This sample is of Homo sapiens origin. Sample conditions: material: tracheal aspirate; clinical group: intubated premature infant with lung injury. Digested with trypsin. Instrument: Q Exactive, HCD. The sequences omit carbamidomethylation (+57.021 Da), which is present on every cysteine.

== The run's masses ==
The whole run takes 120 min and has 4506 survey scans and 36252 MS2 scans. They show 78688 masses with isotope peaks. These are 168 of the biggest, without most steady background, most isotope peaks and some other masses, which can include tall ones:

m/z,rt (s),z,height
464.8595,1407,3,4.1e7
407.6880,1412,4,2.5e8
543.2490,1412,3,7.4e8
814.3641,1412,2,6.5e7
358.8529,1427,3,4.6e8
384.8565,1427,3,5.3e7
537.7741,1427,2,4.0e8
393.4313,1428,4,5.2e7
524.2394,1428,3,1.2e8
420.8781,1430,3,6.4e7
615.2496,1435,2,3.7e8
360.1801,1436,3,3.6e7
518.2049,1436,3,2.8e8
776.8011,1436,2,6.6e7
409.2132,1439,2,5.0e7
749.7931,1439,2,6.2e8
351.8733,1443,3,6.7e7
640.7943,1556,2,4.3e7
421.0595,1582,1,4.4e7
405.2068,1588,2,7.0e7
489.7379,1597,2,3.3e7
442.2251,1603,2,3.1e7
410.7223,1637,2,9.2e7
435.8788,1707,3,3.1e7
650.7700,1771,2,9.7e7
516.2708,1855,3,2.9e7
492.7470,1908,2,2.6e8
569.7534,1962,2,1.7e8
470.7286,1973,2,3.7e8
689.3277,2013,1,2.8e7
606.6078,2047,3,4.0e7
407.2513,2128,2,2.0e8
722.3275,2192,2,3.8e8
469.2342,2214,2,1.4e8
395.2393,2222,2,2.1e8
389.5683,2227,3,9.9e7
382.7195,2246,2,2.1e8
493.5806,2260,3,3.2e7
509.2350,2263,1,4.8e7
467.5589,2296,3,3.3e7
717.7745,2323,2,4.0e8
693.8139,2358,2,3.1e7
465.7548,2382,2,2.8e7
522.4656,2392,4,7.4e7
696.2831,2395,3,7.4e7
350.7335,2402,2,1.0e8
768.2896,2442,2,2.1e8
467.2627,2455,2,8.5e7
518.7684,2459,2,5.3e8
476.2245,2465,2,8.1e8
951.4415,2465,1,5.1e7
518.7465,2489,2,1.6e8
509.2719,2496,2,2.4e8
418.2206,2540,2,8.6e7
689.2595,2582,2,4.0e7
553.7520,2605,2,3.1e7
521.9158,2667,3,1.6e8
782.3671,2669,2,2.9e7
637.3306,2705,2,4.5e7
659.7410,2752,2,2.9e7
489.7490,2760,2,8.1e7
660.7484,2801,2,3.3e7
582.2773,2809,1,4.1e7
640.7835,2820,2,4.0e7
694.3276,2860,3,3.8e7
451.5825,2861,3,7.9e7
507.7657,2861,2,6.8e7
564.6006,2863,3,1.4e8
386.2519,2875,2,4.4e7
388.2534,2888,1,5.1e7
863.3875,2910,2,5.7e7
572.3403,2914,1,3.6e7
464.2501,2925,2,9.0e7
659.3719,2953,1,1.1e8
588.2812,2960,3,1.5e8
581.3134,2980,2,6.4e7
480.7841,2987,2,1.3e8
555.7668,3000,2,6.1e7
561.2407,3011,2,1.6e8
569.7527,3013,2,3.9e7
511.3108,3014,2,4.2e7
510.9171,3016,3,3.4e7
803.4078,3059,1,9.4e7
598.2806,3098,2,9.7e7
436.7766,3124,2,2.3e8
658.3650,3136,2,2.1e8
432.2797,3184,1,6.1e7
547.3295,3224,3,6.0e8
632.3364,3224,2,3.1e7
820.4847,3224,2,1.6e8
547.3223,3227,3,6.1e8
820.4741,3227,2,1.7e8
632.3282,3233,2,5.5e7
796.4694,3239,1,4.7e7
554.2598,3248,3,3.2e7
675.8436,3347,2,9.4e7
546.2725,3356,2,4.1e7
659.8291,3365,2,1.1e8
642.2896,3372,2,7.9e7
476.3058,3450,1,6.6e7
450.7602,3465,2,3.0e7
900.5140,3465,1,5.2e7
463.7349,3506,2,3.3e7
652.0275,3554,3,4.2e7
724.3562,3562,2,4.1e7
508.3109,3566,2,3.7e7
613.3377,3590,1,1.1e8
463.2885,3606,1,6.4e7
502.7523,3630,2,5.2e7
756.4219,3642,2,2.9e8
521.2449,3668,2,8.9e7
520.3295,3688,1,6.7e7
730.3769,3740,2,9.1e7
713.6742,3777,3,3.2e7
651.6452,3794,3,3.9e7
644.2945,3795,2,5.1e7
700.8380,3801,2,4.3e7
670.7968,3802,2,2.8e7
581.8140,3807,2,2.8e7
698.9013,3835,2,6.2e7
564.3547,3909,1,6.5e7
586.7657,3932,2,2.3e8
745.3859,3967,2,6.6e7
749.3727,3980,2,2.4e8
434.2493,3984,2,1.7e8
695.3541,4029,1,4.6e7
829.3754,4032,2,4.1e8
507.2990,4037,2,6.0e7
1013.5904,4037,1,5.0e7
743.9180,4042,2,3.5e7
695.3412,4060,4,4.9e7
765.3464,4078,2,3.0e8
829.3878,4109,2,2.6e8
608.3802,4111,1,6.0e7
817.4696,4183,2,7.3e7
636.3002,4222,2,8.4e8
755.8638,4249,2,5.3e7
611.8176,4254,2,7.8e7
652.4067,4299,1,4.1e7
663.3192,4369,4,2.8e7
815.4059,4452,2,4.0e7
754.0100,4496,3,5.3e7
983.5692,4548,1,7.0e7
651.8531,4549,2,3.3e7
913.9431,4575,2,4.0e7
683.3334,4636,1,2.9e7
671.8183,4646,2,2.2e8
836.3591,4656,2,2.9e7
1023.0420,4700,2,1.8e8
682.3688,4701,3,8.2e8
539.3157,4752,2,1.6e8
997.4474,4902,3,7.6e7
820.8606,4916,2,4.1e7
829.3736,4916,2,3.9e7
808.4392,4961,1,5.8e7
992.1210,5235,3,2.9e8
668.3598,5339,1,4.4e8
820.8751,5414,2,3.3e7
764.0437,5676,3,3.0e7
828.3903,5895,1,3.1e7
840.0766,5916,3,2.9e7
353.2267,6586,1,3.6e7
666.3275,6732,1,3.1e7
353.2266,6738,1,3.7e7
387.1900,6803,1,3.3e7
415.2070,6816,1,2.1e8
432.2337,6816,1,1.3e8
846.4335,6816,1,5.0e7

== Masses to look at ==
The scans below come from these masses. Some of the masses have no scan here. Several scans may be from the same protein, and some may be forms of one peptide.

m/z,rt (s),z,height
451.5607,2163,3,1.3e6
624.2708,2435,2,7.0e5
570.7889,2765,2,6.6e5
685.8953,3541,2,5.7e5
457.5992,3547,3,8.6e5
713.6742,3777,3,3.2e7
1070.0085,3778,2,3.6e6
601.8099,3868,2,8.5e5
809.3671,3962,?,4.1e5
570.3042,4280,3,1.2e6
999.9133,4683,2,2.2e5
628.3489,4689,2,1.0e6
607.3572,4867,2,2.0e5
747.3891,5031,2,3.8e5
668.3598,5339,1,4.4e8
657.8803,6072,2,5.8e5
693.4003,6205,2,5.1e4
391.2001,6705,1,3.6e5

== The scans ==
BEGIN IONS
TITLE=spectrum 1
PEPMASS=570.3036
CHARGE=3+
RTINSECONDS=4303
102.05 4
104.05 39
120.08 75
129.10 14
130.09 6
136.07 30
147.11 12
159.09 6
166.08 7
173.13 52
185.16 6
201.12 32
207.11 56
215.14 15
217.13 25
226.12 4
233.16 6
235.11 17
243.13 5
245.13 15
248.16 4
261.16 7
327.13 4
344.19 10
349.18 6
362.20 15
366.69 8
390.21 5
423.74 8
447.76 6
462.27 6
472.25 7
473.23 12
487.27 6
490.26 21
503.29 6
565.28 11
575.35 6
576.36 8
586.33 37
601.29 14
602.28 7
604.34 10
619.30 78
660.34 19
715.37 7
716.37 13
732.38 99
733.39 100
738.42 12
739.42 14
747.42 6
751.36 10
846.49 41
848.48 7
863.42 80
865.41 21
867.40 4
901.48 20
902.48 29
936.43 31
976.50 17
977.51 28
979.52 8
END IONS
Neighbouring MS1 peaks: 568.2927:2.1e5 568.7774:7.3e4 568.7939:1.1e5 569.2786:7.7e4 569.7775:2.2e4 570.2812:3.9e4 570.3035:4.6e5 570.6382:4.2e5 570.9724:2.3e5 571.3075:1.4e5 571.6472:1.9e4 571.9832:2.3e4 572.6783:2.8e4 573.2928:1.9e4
Ranking: {"VLSYVDWIKGVMNGK": "60%"}
Source protein: Complement C1r subcomponent-like protein (C1RL, Q9NZP8), if the peptide is right
Ions assigned: 733.39 -> y7 | 863.42 -> b7 | 846.49 -> y8 | 104.05 -> immonium M | 136.07 -> immonium Y | 976.50 -> b8 | 129.10 -> y1-H2O | 716.37 -> y7-NH3 | 147.11 -> y1 | 565.28 -> y10-H2O^2+ | 423.74 -> y8^2+ | 185.16 -> a2 | 159.09 -> immonium W | 130.09 -> y1-NH3

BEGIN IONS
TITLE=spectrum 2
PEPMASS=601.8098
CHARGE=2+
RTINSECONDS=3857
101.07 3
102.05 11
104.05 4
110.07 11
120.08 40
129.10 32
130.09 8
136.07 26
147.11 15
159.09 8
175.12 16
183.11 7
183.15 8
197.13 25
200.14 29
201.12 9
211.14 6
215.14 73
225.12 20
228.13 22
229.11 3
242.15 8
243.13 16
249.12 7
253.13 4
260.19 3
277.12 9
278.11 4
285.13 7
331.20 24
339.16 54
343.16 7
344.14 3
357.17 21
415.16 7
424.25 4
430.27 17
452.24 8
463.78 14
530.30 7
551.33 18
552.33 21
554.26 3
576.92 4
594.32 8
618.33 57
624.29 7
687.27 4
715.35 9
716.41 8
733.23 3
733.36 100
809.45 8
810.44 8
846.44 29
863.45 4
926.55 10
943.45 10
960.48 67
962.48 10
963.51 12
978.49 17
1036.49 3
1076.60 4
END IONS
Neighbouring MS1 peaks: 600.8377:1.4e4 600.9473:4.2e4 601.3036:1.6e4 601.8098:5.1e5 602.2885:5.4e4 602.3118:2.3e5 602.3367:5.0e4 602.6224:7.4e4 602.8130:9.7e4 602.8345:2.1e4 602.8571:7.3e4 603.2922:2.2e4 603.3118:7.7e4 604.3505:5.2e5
Ranking: {"EINLDGMVGVR": "99%"}
Source protein: UPF0764 protein C16orf89 (C16orf89, Q6UX73)
Ions assigned: 733.36 -> y7 | 215.14 -> a2 | 960.48 -> y9 | 618.33 -> y6 | 339.16 -> b3-H2O | 200.14 -> int. IN-CO | 846.44 -> y8 | 331.20 -> y3 | 228.13 -> int. IN | 357.17 -> b3 | 225.12 -> b2-H2O | 430.27 -> y4 | 243.13 -> b2 | 175.12 -> y1 | 102.05 -> a1 | 943.45 -> y9-NH3 | 201.12 -> int. LD-CO | 715.35 -> y7-H2O | 452.24 -> b4-H2O | 624.29 -> b6-H2O | 343.16 -> int. NLD | 104.05 -> immonium M | 229.11 -> int. LD

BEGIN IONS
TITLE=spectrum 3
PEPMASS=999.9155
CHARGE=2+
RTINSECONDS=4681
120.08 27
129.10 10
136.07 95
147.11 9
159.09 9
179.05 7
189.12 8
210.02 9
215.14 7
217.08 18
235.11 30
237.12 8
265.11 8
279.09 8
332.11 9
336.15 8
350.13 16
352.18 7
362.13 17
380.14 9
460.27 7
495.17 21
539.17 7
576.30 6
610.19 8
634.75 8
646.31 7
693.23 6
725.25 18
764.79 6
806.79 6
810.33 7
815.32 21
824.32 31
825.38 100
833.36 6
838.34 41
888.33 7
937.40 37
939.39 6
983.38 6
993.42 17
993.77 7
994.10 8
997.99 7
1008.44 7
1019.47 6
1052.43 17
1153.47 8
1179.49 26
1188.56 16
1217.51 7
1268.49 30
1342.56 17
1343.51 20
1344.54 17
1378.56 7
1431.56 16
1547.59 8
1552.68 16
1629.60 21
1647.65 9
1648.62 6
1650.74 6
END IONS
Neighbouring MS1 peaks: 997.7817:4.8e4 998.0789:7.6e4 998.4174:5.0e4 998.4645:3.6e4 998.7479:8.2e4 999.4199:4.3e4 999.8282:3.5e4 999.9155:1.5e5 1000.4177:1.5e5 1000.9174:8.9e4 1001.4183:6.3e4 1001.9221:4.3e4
Ranking: {"GNDDHWIVDTDYDTYAV": "99%"}
Source protein: Retinol-binding protein 4 (RBP4, P02753)
Ions assigned: 136.07 -> immonium Y | 838.34 -> b7 | 937.40 -> b8 | 824.32 -> b14^2+ | 1268.49 -> b11 | 815.32 -> b14-H2O^2+ | 495.17 -> int. DTDY | 1629.60 -> b14-H2O | 725.25 -> b6 | 362.13 -> int. TDY-H2O | 1052.43 -> b9 | 1431.56 -> b12 | 380.14 -> int. TDY | 159.09 -> immonium W | 332.11 -> int. DTD | 1647.65 -> b14 | 634.75 -> b11^2+ | 336.15 -> int. TYA | 1153.47 -> b10 | 189.12 -> y2 | 352.18 -> y3 | 539.17 -> b5 | 764.79 -> b13-H2O^2+

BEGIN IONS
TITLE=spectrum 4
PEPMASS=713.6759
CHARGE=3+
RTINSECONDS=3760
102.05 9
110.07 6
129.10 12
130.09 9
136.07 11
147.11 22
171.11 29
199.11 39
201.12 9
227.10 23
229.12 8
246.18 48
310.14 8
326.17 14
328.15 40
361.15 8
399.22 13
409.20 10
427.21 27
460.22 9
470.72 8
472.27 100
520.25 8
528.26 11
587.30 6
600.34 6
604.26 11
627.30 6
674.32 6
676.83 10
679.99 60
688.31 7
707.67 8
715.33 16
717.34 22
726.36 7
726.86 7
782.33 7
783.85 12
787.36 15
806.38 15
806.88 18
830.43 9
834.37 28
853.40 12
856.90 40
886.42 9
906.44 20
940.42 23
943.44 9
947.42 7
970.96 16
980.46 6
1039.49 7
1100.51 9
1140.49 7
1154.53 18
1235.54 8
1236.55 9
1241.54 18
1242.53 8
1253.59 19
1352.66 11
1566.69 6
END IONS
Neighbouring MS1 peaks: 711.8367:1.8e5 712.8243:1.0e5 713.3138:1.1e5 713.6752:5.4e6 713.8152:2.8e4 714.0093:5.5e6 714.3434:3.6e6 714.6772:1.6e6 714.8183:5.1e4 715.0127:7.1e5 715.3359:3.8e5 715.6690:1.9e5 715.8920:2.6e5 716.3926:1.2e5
Ranking: {"TPEVTCVVVDVSHEDPEVK": "99%"}
Source protein: Immunoglobulin gamma-1 heavy chain (P0DOX5) (or a close relative)
Ions assigned: 472.27 -> y4 | 679.99 -> y18^3+ | 246.18 -> y2 | 328.15 -> b3 | 856.90 -> y15^2+ | 199.11 -> b2 | 171.11 -> a2 | 834.37 -> b15^2+ | 427.21 -> b4 | 227.10 -> int. PE | 940.42 -> y8 | 147.11 -> y1 | 906.44 -> y16^2+ | 1253.59 -> y11 | 806.88 -> y14^2+ M+1 | 1154.53 -> y10 | 970.96 -> y17^2+ | 787.36 -> b7 | 806.38 -> y14^2+ | 326.17 -> int. PEV | 399.22 -> a4 | 129.10 -> y1-H2O | 853.40 -> y7 | 1352.66 -> y12 | 528.26 -> b5 | 676.83 -> y12^2+ | 409.20 -> b4-H2O | 102.05 -> immonium E | 130.09 -> y1-NH3 | 460.22 -> int. VTCV | 886.42 -> b8 | 1100.51 -> b10 | 201.12 -> int. VT | 1236.55 -> y11-NH3 | 361.15 -> int. VTC | 520.25 -> y9^2+ | 707.67 -> precursor-H2O^3+ | 470.72 -> y8^2+ | 229.12 -> int. EV | 310.14 -> b3-H2O | 726.86 -> y13^2+ M+1 | 947.42 -> b17^2+ | 726.36 -> y13^2+ | 1039.49 -> y9 | 627.30 -> y11^2+ | 587.30 -> y5 | 110.07 -> immonium H

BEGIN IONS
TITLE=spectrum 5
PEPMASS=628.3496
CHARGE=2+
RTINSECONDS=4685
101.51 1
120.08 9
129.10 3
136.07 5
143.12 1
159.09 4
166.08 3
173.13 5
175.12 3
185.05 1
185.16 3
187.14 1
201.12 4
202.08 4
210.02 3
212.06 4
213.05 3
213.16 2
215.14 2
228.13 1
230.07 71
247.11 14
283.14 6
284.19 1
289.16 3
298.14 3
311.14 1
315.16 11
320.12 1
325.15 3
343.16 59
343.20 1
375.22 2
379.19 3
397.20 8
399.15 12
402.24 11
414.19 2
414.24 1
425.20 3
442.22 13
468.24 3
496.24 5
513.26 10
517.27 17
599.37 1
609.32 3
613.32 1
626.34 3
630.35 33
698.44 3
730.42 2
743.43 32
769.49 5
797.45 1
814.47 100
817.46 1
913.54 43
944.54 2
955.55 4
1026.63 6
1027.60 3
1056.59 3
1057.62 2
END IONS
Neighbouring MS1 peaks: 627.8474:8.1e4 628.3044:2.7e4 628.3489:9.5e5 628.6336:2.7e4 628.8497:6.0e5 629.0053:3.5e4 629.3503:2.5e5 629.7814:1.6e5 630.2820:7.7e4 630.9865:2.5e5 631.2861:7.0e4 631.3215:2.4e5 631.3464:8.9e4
Ranking: {"DNLVAILDINR": "99%"}
Source protein: Transketolase (TKT, P29401)
Ions assigned: 814.47 -> y7 | 230.07 -> b2 | 343.16 -> b3 | 913.54 -> y8 | 630.35 -> y5 | 743.43 -> y6 | 517.27 -> y4 | 442.22 -> b4 | 315.16 -> a3 | 402.24 -> y3 | 513.26 -> b5 | 1026.63 -> y9 | 496.24 -> b5-NH3 | 212.06 -> b2-H2O | 202.08 -> a2 | 175.12 -> y1 | 185.16 -> int. LV-CO | 213.05 -> b2-NH3 | 626.34 -> b6 | 289.16 -> y2 | 325.15 -> b3-H2O | 425.20 -> b4-NH3 | 609.32 -> b6-NH3 | 213.16 -> int. LV | 228.13 -> int. NL | 284.19 -> int. LVA

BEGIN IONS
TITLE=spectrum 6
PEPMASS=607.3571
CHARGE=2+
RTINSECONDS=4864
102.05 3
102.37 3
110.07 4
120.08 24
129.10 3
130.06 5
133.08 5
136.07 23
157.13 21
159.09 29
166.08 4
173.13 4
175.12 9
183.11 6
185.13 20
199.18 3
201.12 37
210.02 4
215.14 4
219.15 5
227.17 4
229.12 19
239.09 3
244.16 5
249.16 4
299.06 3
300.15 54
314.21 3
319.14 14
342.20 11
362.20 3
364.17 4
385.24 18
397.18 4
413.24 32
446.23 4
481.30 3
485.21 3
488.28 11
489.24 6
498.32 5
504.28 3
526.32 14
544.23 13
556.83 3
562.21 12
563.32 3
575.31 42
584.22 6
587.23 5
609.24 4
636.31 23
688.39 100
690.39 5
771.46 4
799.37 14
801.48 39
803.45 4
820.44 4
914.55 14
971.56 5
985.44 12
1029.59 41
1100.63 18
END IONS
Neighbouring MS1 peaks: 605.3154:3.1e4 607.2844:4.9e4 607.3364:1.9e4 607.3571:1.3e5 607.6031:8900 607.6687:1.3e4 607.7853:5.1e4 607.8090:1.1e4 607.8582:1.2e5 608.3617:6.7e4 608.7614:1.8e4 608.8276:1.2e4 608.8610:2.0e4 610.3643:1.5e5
Ranking: {"IADLILSALER": "99%"}
Source protein: UPF0764 protein C16orf89 (C16orf89, Q6UX73)
Ions assigned: 688.39 -> y6 | 300.15 -> b3 | 575.31 -> y5 | 1029.59 -> y9 | 801.48 -> y7 | 201.12 -> int. LS | 413.24 -> b4 | 157.13 -> a2 | 185.13 -> b2 | 229.12 -> int. DL | 1100.63 -> y10 | 385.24 -> a4 | 914.55 -> y8 | 526.32 -> b5 | 342.20 -> int. DLI | 488.28 -> y4 | 175.12 -> y1 | 183.11 -> int. LS-H2O | 498.32 -> a5 | 227.17 -> int. LI | 173.13 -> int. LS-CO | 102.05 -> immonium E | 199.18 -> int. LI-CO

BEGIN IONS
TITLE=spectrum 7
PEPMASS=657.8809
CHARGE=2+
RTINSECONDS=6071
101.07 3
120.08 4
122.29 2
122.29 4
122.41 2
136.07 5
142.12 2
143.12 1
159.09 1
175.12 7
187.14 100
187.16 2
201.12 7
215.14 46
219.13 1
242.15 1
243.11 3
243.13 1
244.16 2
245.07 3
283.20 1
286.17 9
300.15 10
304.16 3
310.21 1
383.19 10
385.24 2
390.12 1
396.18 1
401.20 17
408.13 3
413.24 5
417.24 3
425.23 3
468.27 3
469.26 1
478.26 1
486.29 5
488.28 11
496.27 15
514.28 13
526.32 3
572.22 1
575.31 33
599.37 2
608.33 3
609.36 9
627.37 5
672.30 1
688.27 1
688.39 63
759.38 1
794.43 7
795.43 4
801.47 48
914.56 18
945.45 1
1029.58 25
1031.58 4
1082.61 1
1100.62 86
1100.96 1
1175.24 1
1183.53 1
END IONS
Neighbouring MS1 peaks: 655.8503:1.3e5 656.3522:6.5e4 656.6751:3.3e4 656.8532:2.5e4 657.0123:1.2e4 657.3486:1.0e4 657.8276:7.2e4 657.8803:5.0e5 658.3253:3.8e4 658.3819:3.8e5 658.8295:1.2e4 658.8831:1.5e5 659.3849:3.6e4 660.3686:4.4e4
Against scan 6, this peptide measures about 101.05 Da heavier. Recurring here: that scan's y1, y4, y5, y6, y7, y8, y9 and y10. Moved by the same mass: scan 6's b2 to 286.17 (b3 here), b3 to 401.20 (b4 here), b4 to 514.28 (b5 here), b5 to 627.37 (b6 here).
Ranking: {"TIADLILSALER": "99%"}
Source protein: UPF0764 protein C16orf89 (C16orf89, Q6UX73)
Ions assigned: 187.14 -> a2 | 1100.62 -> y10 | 688.39 -> y6 | 801.47 -> y7 | 215.14 -> b2 | 575.31 -> y5 | 1029.58 -> y9 | 914.56 -> y8 | 401.20 -> b4 | 496.27 -> b5-H2O | 514.28 -> b5 | 488.28 -> y4 | 383.19 -> b4-H2O | 300.15 -> int. IAD | 286.17 -> b3 | 609.36 -> b6-H2O | 201.12 -> int. LS | 175.12 -> y1 | 486.29 -> a5 | 627.37 -> b6 | 413.24 -> int. IADL | 304.16 -> y2 | 417.24 -> y3 | 599.37 -> a6 | 385.24 -> int. ILSA | 243.13 -> int. LE | 1082.61 -> y10-H2O

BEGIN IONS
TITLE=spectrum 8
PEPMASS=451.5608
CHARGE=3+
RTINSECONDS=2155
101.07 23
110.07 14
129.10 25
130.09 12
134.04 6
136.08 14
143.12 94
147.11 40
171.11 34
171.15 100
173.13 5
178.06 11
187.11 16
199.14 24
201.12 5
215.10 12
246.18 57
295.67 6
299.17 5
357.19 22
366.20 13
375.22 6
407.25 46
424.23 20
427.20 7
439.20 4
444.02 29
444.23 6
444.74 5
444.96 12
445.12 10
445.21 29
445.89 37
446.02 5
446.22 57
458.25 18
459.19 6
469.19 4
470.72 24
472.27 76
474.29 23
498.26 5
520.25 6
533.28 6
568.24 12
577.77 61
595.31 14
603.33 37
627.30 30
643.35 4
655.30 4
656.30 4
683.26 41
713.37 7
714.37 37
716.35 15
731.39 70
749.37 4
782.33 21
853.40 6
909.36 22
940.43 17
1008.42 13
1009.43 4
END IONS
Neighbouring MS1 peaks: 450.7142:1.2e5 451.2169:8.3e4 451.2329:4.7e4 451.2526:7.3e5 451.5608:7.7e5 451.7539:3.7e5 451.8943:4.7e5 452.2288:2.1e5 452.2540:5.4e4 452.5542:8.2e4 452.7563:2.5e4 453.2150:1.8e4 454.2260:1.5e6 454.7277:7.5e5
Relative to scan 4, the neutral mass is about 786.35 Da lighter. Recurring here: scan 4's y1, y2, y4, y7, y8, y8^2+, y9^2+ and y11^2+.
Ranking: {"VVDVSHEDPEVK": "99%"}
Source protein: Immunoglobulin gamma-1 heavy chain (P0DOX5) (or a close relative)
Ions assigned: 171.15 -> a2 | 472.27 -> y4 | 577.77 -> y10^2+ | 246.18 -> y2 | 446.22 -> precursor-NH3^3+ M+1 | 147.11 -> y1 | 445.89 -> precursor-NH3^3+ | 627.30 -> y11^2+ | 129.10 -> y1-H2O | 199.14 -> b2 | 470.72 -> y8^2+ | 940.43 -> y8 | 716.35 -> y6 | 110.07 -> immonium H | 130.09 -> y1-NH3 | 427.20 -> y7^2+ | 375.22 -> y3 | 520.25 -> y9^2+ | 853.40 -> y7

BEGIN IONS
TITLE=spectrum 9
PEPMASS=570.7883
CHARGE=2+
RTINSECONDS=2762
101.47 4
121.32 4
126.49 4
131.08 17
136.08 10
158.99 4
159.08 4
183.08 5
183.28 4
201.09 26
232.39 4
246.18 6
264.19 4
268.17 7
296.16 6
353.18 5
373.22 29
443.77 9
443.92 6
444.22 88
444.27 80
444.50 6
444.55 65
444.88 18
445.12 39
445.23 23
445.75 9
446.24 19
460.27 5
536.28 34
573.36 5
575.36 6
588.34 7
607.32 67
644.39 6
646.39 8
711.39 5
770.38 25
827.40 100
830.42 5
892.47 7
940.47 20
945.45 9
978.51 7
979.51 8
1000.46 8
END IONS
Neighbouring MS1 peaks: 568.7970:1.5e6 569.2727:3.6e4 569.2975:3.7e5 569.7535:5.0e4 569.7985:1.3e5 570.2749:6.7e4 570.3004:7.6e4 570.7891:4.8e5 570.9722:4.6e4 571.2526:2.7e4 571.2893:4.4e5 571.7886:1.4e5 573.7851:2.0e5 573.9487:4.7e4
Ranking: {"EAIGYAYPTR": "99%"}
Source protein: UPF0764 protein C16orf89 (C16orf89, Q6UX73)
Ions assigned: 827.40 -> y7 | 607.32 -> y5 | 536.28 -> y4 | 373.22 -> y3 | 201.09 -> b2 | 770.38 -> y6 | 940.47 -> y8 | 136.08 -> immonium Y | 296.16 -> b3-H2O | 183.08 -> b2-H2O | 353.18 -> b4-H2O

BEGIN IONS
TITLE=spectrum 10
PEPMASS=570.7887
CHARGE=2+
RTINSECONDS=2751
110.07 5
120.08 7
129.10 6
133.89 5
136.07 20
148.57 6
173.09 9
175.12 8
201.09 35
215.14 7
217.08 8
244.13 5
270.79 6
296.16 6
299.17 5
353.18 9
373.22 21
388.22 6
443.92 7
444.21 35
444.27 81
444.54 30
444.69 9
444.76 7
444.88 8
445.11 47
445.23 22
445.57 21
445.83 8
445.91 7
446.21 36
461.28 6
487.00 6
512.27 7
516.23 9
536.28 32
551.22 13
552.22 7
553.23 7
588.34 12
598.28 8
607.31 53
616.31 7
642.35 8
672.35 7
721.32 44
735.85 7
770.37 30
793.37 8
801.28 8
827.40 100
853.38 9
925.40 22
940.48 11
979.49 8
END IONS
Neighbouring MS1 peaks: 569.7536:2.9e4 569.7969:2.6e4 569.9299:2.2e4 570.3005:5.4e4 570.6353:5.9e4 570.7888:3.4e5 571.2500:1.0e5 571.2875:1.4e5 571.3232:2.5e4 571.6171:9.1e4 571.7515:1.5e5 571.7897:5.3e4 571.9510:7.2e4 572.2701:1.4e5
The same precursor as scan 9 and at about the same time. The peaks in common include scan 9's b2, y3, y4, y5, y6, y7 and y8.
Ranking: {"EAIGYAYPTR": "99%"}
Source protein: UPF0764 protein C16orf89 (C16orf89, Q6UX73)
Ions assigned: 827.40 -> y7 | 607.31 -> y5 | 201.09 -> b2 | 536.28 -> y4 | 770.37 -> y6 | 373.22 -> y3 | 136.07 -> immonium Y | 940.48 -> y8 | 353.18 -> b4-H2O | 173.09 -> a2 | 175.12 -> y1 | 296.16 -> b3-H2O

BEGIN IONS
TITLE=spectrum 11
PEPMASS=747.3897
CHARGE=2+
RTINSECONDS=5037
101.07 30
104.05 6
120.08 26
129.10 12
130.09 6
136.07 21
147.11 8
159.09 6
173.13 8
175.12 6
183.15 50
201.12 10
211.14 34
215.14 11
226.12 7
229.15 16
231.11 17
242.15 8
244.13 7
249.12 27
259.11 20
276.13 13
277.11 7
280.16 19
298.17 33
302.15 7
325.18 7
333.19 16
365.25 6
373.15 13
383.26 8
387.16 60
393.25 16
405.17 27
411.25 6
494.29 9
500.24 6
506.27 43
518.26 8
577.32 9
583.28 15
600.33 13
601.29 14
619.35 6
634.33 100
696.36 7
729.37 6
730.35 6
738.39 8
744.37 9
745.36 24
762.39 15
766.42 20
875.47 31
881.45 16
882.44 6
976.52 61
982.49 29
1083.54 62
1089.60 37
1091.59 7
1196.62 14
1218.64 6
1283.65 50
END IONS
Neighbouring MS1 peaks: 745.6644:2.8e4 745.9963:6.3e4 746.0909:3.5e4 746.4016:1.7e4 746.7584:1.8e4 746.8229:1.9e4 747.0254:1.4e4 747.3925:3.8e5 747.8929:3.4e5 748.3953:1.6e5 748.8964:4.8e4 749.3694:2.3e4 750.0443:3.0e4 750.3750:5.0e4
Ranking: {"EFQLTLQPGFWK": "99%"}
Source protein: UPF0764 protein C16orf89 (C16orf89, Q6UX73)
Ions assigned: 634.33 -> y5 | 976.52 -> y8 | 387.16 -> b3-H2O | 1089.60 -> y9 | 875.47 -> y7 | 101.07 -> immonium Q | 405.17 -> b3 | 249.12 -> a2 | 120.08 -> immonium F | 745.36 -> y6-NH3 | 259.11 -> b2-H2O | 333.19 -> y2 | 762.39 -> y6 | 601.29 -> b5-H2O | 600.33 -> y10-H2O^2+ | 276.13 -> int. FQ | 129.10 -> y1-H2O | 215.14 -> int. LT | 147.11 -> y1 | 738.39 -> precursor-H2O^2+ | 518.26 -> b4 | 242.15 -> int. QL | 277.11 -> b2 | 302.15 -> int. PGF | 226.12 -> int. QP | 130.09 -> y1-NH3 | 500.24 -> b4-H2O | 159.09 -> immonium W

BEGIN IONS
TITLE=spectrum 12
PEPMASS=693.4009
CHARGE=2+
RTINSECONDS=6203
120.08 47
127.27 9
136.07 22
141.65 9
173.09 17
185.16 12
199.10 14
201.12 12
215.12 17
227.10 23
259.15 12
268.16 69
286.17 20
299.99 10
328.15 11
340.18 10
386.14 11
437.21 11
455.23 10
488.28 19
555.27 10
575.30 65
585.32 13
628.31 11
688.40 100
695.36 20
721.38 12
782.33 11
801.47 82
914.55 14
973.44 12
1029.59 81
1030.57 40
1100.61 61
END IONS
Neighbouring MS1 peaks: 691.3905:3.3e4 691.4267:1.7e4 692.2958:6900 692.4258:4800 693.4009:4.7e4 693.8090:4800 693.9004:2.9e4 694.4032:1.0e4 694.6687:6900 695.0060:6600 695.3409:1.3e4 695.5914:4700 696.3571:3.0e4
Compared with scan 7, the neutral mass is about 71.04 Da heavier. Shared peaks include that scan's y4, y5, y6, y7, y8, y9 and y10. Moved by the same mass: scan 7's b2 to 286.17 (b3 here), b5 to 585.32 (b6 here).
Ranking: {"ATIADLILSALER": "99%"}
Source protein: UPF0764 protein C16orf89 (C16orf89, Q6UX73)
Ions assigned: 688.40 -> y6 | 801.47 -> y7 | 1029.59 -> y9 | 268.16 -> b3-H2O | 575.30 -> y5 | 1100.61 -> y10 | 286.17 -> b3 | 488.28 -> y4 | 173.09 -> b2 | 914.55 -> y8 | 585.32 -> b6 | 201.12 -> int. LS

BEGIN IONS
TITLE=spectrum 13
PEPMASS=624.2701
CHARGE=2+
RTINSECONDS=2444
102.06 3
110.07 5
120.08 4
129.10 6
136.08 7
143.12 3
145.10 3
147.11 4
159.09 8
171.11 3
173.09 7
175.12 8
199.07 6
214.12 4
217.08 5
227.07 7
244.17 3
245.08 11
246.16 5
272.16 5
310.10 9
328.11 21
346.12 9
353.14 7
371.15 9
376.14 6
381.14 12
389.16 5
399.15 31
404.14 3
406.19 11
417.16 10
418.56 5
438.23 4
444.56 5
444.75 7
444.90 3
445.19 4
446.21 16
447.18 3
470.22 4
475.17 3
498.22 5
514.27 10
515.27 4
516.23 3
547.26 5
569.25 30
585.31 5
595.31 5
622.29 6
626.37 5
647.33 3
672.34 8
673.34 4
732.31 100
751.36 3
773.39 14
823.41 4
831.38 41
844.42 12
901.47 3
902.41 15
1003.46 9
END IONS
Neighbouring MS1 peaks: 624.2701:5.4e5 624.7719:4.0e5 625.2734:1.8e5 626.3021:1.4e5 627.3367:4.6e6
Ranking: {"EDTAVYYCAR": "99%"}
Source protein: Immunoglobulin gamma-1 heavy chain (P0DOX5) (or a close relative)
Ions assigned: 732.31 -> y5 | 831.38 -> y6 | 399.15 -> b4-H2O | 569.25 -> y4 | 328.11 -> b3-H2O | 902.41 -> y7 | 406.19 -> y3 | 245.08 -> b2 | 417.16 -> b4 | 1003.46 -> y8 | 346.12 -> b3 | 175.12 -> y1 | 227.07 -> b2-H2O | 136.08 -> immonium Y | 173.09 -> int. TA | 217.08 -> a2 | 272.16 -> int. TAV | 498.22 -> b5-H2O | 389.16 -> y3-NH3 | 246.16 -> y2 | 516.23 -> b5 | 145.10 -> int. TA-CO | 171.11 -> int. AV | 143.12 -> int. AV-CO | 102.06 -> a1

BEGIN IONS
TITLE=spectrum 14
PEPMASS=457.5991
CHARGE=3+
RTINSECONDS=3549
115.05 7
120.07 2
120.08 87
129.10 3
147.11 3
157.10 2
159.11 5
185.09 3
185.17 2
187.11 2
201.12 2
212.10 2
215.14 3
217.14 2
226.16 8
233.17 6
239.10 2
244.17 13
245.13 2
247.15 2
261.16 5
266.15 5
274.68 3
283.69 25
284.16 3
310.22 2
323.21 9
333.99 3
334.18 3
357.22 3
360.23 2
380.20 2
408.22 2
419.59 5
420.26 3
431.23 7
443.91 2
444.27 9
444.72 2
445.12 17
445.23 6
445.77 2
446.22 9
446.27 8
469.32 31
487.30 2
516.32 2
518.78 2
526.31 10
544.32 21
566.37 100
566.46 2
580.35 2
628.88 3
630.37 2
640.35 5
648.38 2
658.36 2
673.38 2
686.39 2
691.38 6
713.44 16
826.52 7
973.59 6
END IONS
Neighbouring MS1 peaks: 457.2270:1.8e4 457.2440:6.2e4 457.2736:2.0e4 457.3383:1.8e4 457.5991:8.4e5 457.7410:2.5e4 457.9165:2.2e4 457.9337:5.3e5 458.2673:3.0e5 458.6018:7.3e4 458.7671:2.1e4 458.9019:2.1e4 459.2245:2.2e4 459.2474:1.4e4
Ranking: {"GGPSVFLFPPKPK": "90%", "GGPSVFIFPPKPK": "5%"}
Source protein: Immunoglobulin gamma-1 heavy chain (P0DOX5) (or a close relative)
Ions assigned, assuming the first: 566.37 -> y5 | 120.08 -> immonium F | 469.32 -> y4 | 283.69 -> y5^2+ | 544.32 -> int. PSVFL | 713.44 -> y6 | 244.17 -> y2 | 323.21 -> int. PPK | 226.16 -> y2-H2O | 431.23 -> int. PSVF | 826.52 -> y7 | 115.05 -> b2 | 233.17 -> int. FL-CO | 973.59 -> y8 | 691.38 -> int. PSVFLF | 261.16 -> int. FL | 640.35 -> b7-H2O | 419.59 -> y11^3+ | 266.15 -> int. PSV-H2O | 159.11 -> int. SV-CO | 147.11 -> y1 | 357.22 -> y6^2+ | 129.10 -> y1-H2O | 334.18 -> int. SVF | 185.09 -> int. PS | 628.88 -> y11^2+ | 420.26 -> int. PPKP | 284.16 -> int. PSV | 157.10 -> int. PS-CO | 580.35 -> y10^2+ | 658.36 -> b7 | 360.23 -> int. VFL | 212.10 -> b3 | 487.30 -> y8^2+ | 245.13 -> int. FP | 630.37 -> a7 | 648.38 -> y12-H2O^2+ | 217.14 -> int. FP-CO | 380.20 -> b5-H2O | 187.11 -> int. SV | 247.15 -> int. VF

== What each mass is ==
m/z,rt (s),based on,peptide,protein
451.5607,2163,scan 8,VVDVSHEDPEVK,Immunoglobulin gamma-1 heavy chain (P0DOX5) (or a close relative)
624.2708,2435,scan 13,EDTAVYYCAR,Immunoglobulin gamma-1 heavy chain (P0DOX5) (or a close relative)
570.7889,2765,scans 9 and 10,EAIGYAYPTR,C16orf89
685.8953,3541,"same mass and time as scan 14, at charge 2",GGPSVFLFPPKPK,Immunoglobulin gamma-1 heavy chain (P0DOX5) (or a close relative)
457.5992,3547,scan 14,GGPSVFLFPPKPK,Immunoglobulin gamma-1 heavy chain (P0DOX5) (or a close relative)
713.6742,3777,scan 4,TPEVTCVVVDVSHEDPEVK,Immunoglobulin gamma-1 heavy chain (P0DOX5) (or a close relative)
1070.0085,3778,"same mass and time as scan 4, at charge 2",TPEVTCVVVDVSHEDPEVK,Immunoglobulin gamma-1 heavy chain (P0DOX5) (or a close relative)
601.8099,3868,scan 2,EINLDGMVGVR,C16orf89
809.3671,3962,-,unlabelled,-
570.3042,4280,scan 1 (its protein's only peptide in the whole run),VLSYVDWIKGVMNGK (uncertain),"C1RL, if the peptide is right (rests on one peptide)"
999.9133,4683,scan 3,GNDDHWIVDTDYDTYAV,RBP4
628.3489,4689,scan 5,DNLVAILDINR,TKT
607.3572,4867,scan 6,IADLILSALER,C16orf89
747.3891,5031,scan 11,EFQLTLQPGFWK,C16orf89
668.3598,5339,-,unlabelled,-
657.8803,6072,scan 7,TIADLILSALER,C16orf89
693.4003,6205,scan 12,ATIADLILSALER,C16orf89
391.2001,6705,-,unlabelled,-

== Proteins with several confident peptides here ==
- Scans 2, 6, 7, 9, 10, 11 and 12: 6 peptides of UPF0764 protein C16orf89 (C16orf89, Q6UX73). These scans cover residues 33-45, 56-66, 120-131 and 239-248 of its 402 residues.
- Scans 4, 8, 13 and 14: 4 peptides of Immunoglobulin gamma-1 heavy chain (P0DOX5). These scans cover residues 89-98, 238-250 and 258-276 of its 449 residues. Each could also come from a close relative.